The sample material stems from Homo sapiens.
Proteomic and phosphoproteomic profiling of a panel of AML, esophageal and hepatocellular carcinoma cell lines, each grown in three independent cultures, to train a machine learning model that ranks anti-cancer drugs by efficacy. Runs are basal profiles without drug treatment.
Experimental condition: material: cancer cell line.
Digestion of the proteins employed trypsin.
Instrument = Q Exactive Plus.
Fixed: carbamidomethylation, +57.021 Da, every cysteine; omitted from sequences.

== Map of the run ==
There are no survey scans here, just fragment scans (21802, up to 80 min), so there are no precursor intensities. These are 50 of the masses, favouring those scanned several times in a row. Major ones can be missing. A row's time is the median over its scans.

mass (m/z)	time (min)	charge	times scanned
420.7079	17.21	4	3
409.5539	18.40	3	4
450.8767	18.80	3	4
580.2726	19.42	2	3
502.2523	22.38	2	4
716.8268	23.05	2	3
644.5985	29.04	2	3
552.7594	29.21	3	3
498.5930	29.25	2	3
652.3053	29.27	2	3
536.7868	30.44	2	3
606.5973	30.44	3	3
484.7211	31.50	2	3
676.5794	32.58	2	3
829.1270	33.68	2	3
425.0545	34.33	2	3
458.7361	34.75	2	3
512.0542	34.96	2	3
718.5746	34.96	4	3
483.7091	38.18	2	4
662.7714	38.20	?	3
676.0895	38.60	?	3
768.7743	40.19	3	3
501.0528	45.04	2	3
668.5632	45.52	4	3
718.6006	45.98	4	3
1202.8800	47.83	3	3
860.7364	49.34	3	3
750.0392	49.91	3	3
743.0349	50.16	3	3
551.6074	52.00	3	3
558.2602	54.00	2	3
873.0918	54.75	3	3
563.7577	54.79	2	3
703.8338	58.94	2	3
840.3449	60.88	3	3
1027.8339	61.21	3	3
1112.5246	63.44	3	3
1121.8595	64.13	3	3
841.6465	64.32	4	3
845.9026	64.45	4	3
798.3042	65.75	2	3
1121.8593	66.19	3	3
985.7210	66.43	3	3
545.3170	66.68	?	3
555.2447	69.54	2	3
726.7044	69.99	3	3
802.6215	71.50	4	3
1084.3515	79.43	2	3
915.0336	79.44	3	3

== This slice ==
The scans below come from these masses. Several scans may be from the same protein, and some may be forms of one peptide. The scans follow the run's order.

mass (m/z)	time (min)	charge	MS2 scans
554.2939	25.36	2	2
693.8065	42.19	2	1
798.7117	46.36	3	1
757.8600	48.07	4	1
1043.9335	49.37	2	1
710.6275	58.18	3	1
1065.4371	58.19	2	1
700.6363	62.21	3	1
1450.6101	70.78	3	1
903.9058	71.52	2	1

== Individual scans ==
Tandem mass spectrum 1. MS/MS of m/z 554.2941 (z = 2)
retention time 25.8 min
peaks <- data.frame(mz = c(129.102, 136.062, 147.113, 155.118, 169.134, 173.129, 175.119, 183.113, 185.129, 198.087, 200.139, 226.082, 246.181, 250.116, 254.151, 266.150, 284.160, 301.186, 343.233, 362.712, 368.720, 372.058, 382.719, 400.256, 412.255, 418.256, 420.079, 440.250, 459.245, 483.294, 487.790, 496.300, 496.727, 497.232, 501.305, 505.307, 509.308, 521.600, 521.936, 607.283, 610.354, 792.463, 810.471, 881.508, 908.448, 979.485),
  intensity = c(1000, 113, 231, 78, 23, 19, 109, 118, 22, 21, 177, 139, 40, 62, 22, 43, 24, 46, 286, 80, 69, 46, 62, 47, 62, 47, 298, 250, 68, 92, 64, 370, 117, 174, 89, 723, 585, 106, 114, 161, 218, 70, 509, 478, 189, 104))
Rank 1: KATVTPS(+79.97)PVK (high)
Assigned peaks:
- 147.113: y1
- 246.181: y2
- 343.233: y3
- 607.283: y5
- 908.448: y8
- 979.485: y9
- 200.139: b2
- 301.186: b3
- 400.256: b4
- 501.305: b5
- 129.102: y1-H2O
- 412.255: y4-H3PO4
- 509.308: y5-H3PO4
- 610.354: y6-H3PO4
- 810.471: y8-H3PO4
- 881.508: y9-H3PO4
- 183.113: b2-NH3
- 284.160: b3-NH3
- 483.294: b5-H2O
- 382.719: b8-H3PO4^2+
- 505.307: p-H3PO4^2+

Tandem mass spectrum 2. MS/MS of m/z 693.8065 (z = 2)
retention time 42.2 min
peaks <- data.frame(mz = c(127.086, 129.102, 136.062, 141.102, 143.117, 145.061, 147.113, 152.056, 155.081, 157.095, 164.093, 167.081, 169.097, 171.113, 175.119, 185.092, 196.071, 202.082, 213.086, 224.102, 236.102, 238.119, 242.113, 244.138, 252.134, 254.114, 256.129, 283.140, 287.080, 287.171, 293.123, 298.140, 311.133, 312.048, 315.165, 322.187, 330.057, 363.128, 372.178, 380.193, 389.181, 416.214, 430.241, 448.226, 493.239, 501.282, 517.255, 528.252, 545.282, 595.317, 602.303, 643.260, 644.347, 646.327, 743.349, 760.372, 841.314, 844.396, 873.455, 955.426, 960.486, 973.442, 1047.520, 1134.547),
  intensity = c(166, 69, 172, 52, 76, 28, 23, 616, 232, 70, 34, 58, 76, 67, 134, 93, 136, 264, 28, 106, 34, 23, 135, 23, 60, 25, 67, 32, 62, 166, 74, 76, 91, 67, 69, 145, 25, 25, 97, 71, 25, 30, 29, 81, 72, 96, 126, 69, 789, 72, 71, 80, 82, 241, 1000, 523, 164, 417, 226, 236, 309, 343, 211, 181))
Rank 1: GPSSSLNTPGS(+79.97)FR (high)
Assigned peaks:
- 175.119: y1
- 322.187: y2
- 643.260: y5
- 155.081: b2
- 242.113: b3
- 448.226: y4-H3PO4
- 545.282: y5-H3PO4
- 646.327: y6-H3PO4
- 760.372: y7-H3PO4
- 873.455: y8-H3PO4
- 960.486: y9-H3PO4
- 1047.520: y10-H3PO4
- 1134.547: y11-H3PO4
- 224.102: b3-H2O
- 311.133: b4-H2O
- 127.086: a2
- 157.095: internal PS-CO
- 167.081: internal PS-H2O
- 185.092: internal PS
- 238.119: internal TPG-H2O
- 256.129: internal TPG
- 315.165: internal SLN
- 416.214: internal SLNT

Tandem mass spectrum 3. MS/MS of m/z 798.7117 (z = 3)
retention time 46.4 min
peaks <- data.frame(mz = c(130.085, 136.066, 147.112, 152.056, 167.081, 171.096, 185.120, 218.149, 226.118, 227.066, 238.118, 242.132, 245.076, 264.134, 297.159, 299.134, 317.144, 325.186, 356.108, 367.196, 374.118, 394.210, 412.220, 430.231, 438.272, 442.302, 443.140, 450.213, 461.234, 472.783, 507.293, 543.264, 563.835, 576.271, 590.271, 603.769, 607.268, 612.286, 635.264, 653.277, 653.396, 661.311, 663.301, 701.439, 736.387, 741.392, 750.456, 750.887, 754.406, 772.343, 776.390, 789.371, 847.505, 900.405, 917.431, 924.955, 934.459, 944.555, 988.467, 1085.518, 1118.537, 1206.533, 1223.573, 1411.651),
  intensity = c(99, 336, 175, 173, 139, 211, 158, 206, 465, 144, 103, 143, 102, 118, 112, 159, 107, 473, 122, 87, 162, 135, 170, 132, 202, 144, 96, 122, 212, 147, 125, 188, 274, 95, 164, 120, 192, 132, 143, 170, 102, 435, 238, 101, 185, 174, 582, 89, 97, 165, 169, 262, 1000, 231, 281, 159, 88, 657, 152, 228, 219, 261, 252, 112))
Rank 1: LGSTAPQVLSTSS(+79.97)PAQQAENEAK (low) / LGSTAPQVLS(+79.97)TSSPAQQAENEAK (very low) / LGSTAPQVLSTS(+79.97)SPAQQAENEAK (very low) / LGSTAPQVLST(+79.97)SSPAQQAENEAK (very low)
Assigned peaks for the first candidate:
- 147.112: y1
- 218.149: y2
- 461.234: y4
- 590.271: y5
- 661.311: y6
- 789.371: y7
- 917.431: y8
- 988.467: y9
- 1085.518: y10
- 543.264: y10^2+
- 430.231: b5
- 754.406: b8
- 130.085: y1-NH3
- 772.343: y7-NH3
- 900.405: y8-NH3
- 450.213: y8-H2O^2+
- 412.220: b5-H2O
- 317.144: internal GSTA
- 325.186: internal PQV
- 438.272: internal PQVL

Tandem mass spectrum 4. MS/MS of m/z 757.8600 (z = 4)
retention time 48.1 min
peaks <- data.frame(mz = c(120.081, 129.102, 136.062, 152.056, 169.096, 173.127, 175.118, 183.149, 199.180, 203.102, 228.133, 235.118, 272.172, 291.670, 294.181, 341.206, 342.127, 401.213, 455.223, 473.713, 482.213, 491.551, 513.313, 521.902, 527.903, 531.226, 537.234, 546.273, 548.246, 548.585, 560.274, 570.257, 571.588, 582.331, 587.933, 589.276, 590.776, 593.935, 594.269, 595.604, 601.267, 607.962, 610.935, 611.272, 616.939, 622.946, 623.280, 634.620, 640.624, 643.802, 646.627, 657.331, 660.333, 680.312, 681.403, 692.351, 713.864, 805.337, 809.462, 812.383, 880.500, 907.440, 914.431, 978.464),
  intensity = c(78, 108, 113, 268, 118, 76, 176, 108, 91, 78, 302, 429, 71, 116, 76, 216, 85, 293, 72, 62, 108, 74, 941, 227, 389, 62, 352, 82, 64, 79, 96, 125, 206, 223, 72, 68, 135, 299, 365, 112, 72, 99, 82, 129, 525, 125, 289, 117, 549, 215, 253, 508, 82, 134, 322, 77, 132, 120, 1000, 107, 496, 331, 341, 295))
Rank 1: HPPEQTNGVHT(+79.97)PPHVASALAGAVS(+79.97)PGALR (medium) / HPPEQT(+79.97)NGVHTPPHVASALAGAVS(+79.97)PGALR (very low)
Assigned peaks for the first candidate:
- 175.118: y1
- 513.313: y5
- 680.312: y6
- 907.440: y9
- 978.464: y10
- 235.118: b2
- 589.276: b5
- 491.551: b13^3+
- 805.337: b14^2+
- 537.234: b14^3+
- 570.257: b15^3+
- 593.935: b16^3+
- 622.946: b17^3+
- 646.627: b18^3+
- 582.331: y6-H3PO4
- 291.670: y6-H3PO4^2+
- 681.403: y7-H3PO4
- 341.206: y7-H3PO4^2+
- 809.462: y9-H3PO4
- 880.500: y10-H3PO4
- 590.776: b11-H3PO4^2+
- 228.133: internal GAV
- 594.269: b16^3+ isotope

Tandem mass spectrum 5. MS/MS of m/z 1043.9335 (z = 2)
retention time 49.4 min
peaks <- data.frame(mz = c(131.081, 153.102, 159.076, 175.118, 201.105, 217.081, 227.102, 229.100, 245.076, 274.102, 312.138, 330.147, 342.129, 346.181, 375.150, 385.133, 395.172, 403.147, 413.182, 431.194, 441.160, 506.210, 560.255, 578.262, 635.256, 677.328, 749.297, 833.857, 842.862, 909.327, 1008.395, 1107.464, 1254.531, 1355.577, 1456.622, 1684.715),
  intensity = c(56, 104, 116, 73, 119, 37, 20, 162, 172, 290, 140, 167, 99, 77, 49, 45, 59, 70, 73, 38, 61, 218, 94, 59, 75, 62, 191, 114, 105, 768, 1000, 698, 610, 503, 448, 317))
Rank 1: SADEPMTTFVVCNECGNR (high)
Assigned peaks:
- 175.118: y1
- 346.181: y3
- 506.210: y4
- 635.256: y5
- 749.297: y6
- 909.327: y7
- 1008.395: y8
- 1107.464: y9
- 1254.531: y10
- 1355.577: y11
- 1456.622: y12
- 1684.715: y14
- 842.862: y14^2+
- 159.076: b2
- 274.102: b3
- 403.147: b4
- 833.857: y14-H2O^2+
- 385.133: b4-H2O
- 131.081: a2
- 375.150: a4
- 201.105: internal PM-CO
- 217.081: internal DE-CO
- 227.102: internal EP
- 229.100: internal PM
- 245.076: internal DE
- 312.138: internal PMT-H2O
- 330.147: internal PMT
- 342.129: internal DEP
- 431.194: internal PMTT
- 578.262: internal PMTTF
- 677.328: internal PMTTFV

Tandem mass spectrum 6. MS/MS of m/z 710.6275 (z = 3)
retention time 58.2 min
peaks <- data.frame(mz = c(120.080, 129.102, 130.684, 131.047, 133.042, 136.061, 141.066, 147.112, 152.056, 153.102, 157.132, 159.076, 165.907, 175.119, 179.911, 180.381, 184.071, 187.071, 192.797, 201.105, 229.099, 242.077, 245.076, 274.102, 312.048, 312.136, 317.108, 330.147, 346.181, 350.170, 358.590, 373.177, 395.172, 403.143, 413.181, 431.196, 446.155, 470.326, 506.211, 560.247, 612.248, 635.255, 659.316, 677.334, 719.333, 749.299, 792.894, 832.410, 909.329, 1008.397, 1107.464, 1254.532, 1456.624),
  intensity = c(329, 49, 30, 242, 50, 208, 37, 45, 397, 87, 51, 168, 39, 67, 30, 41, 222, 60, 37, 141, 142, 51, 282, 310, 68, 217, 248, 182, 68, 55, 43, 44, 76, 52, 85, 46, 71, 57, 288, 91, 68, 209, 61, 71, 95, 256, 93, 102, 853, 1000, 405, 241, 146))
Rank 1: (+43.01)-SADEPMTTFVVCNECGNR (low)
Assigned peaks:
- 175.119: y1
- 346.181: y3
- 506.211: y4
- 635.255: y5
- 749.299: y6
- 909.329: y7
- 1008.397: y8
- 1107.464: y9
- 1254.532: y10
- 1456.624: y12
- 131.047: b1
- 317.108: b3
- 446.155: b4
- 184.071: b2-H2O
- 159.076: internal AD-CO
- 187.071: internal AD
- 201.105: internal PM-CO
- 229.099: internal PM
- 245.076: internal DE
- 312.136: internal PMT-H2O
- 330.147: internal PMT
- 350.170: internal TTF
- 431.196: internal PMTT
- 677.334: internal PMTTFV
- 120.080: immonium F
- 133.042: immonium C(cam)

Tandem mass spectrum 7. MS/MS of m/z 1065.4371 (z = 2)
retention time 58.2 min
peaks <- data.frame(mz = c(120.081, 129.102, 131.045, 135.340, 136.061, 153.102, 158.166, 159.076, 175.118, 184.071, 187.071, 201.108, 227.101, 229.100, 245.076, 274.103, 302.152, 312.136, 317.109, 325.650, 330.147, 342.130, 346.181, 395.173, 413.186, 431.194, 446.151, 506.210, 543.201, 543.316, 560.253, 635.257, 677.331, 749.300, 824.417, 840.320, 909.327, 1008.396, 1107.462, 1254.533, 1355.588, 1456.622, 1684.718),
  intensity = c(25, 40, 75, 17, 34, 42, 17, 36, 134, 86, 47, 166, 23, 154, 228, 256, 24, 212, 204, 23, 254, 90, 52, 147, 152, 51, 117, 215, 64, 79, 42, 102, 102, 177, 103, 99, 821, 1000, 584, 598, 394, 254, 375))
Compared with scan 5, the neutral mass is about 43.01 Da heavier. The peaks in common include scan 5's y6, y7, y8, y9, y10, y11, y12 and y14. Shifted by that mass: that scan's b3 to 317.109, b4 to 446.151.
Rank 1: (+43.01)-SADEPMTTFVVCNECGNR (fairly high)
Assigned peaks:
- 175.118: y1
- 346.181: y3
- 506.210: y4
- 635.257: y5
- 749.300: y6
- 909.327: y7
- 1008.396: y8
- 1107.462: y9
- 1254.533: y10
- 1355.588: y11
- 1456.622: y12
- 1684.718: y14
- 131.045: b1
- 317.109: b3
- 446.151: b4
- 543.201: b5
- 184.071: b2-H2O
- 159.076: internal AD-CO
- 187.071: internal AD
- 227.101: internal EP
- 229.100: internal PM
- 245.076: internal DE
- 312.136: internal PMT-H2O
- 330.147: internal PMT
- 342.130: internal DEP
- 431.194: internal PMTT
- 677.331: internal PMTTFV
- 120.081: immonium F

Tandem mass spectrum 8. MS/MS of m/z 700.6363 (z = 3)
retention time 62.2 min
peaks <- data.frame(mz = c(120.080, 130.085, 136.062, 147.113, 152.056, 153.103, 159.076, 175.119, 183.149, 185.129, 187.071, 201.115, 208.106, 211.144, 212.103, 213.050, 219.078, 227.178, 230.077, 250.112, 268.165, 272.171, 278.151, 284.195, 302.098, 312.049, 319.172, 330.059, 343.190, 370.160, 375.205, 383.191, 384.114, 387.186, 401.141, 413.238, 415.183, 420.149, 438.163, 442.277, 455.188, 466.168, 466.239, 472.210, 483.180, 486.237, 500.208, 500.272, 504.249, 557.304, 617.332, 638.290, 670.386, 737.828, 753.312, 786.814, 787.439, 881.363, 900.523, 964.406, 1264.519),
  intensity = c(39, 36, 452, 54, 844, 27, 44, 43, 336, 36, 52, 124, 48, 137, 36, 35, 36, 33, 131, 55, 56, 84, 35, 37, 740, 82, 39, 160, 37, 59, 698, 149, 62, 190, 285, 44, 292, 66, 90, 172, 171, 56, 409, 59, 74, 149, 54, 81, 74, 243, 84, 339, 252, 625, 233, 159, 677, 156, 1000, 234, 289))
Rank 1: ADDLLPLGDQT(+79.97)QDGDFGSR (high)
Assigned peaks:
- 175.119: y1
- 319.172: y3
- 466.239: y4
- 638.290: y6
- 753.312: y7
- 881.363: y8
- 786.814: y14^2+
- 187.071: b2
- 302.098: b3
- 415.183: b4
- 964.406: y9-H3PO4
- 1264.519: y12-H3PO4
- 737.828: y14-H3PO4^2+
- 159.076: a2
- 387.186: a4
- 268.165: internal PLG
- 383.191: internal PLGD
- 120.080: immonium F
Probable co-eluting peptide: DNNGVIGLLEPMK, 2+, precursor 700.37. Ions: y1 147.113, b2 230.077, y2 278.151, y3 375.205, b4 401.141, b5 500.208, y4 504.249, y5 617.332, y7 787.439, y8 900.523

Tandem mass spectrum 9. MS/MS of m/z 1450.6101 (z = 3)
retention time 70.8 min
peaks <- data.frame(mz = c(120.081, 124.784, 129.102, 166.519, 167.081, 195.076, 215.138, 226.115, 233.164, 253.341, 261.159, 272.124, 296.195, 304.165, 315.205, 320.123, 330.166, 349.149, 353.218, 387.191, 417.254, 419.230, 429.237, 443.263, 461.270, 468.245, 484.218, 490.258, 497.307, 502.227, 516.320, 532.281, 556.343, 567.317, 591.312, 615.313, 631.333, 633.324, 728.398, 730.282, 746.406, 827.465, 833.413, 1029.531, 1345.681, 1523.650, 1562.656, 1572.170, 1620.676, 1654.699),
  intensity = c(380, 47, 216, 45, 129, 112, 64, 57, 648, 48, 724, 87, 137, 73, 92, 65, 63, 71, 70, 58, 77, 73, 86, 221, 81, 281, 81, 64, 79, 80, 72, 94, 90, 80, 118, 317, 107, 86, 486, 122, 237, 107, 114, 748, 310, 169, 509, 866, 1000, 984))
Rank 1: FIVTLDGVPS(+79.97)PPGYMS(+79.97)DQEEDMCFEGMKPVNQTAASNK (medium) / FIVTLDGVPS(+79.97)PPGY(+79.97)MSDQEEDMCFEGMKPVNQTAASNK (very low)
Assigned peaks for the first candidate:
- 419.230: y4
- 490.258: y5
- 591.312: y6
- 833.413: y8
- 1029.531: y10
- 1345.681: y13
- 261.159: b2
- 461.270: b4
- 746.406: b7
- 129.102: y1-H2O
- 1523.650: y27-H3PO4^2+
- 1572.170: y28-H3PO4^2+
- 443.263: b4-H2O
- 556.343: b5-H2O
- 728.398: b7-H2O
- 827.465: b8-H2O
- 233.164: a2
- 215.138: internal TL
- 272.124: internal DGV
- 330.166: internal TLD
- 120.081: immonium F

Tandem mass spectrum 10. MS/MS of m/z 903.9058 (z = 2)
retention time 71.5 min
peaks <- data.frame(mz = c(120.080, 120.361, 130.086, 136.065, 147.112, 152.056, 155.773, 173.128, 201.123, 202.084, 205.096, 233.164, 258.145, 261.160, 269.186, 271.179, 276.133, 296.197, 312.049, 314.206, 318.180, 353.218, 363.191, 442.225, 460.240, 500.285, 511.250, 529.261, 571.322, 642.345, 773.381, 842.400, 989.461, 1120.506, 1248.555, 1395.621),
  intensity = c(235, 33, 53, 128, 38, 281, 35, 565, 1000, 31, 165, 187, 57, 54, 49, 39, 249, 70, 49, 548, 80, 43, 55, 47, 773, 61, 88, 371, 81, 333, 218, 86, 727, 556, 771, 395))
Rank 1: SLLFGAMSEMIS(+79.97)PSEK (high)
Assigned peaks:
- 147.112: y1
- 363.191: y3
- 460.240: y4
- 201.123: b2
- 314.206: b3
- 130.086: y1-NH3
- 258.145: y2-H2O
- 442.225: y4-H2O
- 529.261: y5-H3PO4
- 642.345: y6-H3PO4
- 773.381: y7-H3PO4
- 989.461: y9-H3PO4
- 1120.506: y10-H3PO4
- 1248.555: y12-H3PO4
- 1395.621: y13-H3PO4
- 296.197: b3-H2O
- 500.285: b5-H2O
- 571.322: b6-H2O
- 173.128: a2
- 205.096: internal FG
- 233.164: internal LF-CO
- 261.160: internal LF
- 276.133: internal FGA
- 318.180: internal LFG
- 120.080: immonium F

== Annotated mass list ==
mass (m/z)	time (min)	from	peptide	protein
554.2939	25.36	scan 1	KATVTPS(+79.97)PVK	NUCKS1
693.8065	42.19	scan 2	GPSSSLNTPGS(+79.97)FR	NDE1
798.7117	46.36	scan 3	LGSTAPQVLSTSS(+79.97)PAQQAENEAK (site uncertain)	NSFL1C
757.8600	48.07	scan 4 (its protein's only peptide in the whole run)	HPPEQTNGVHT(+79.97)PPHVASALAGAVS(+79.97)PGALR (site uncertain)	FBXO42 (rests on one peptide)
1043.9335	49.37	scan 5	SADEPMTTFVVCNECGNR	TCEA1
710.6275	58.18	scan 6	(+43.01)-SADEPMTTFVVCNECGNR (only a guess)	TCEA1, if the peptide is right
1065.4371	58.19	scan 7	(+43.01)-SADEPMTTFVVCNECGNR	TCEA1
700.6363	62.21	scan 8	ADDLLPLGDQT(+79.97)QDGDFGSR	SART1
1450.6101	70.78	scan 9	FIVTLDGVPS(+79.97)PPGYMS(+79.97)DQEEDMCFEGMKPVNQTAASNK (site uncertain)	ZC3H14
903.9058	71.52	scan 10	SLLFGAMSEMIS(+79.97)PSEK	TICRR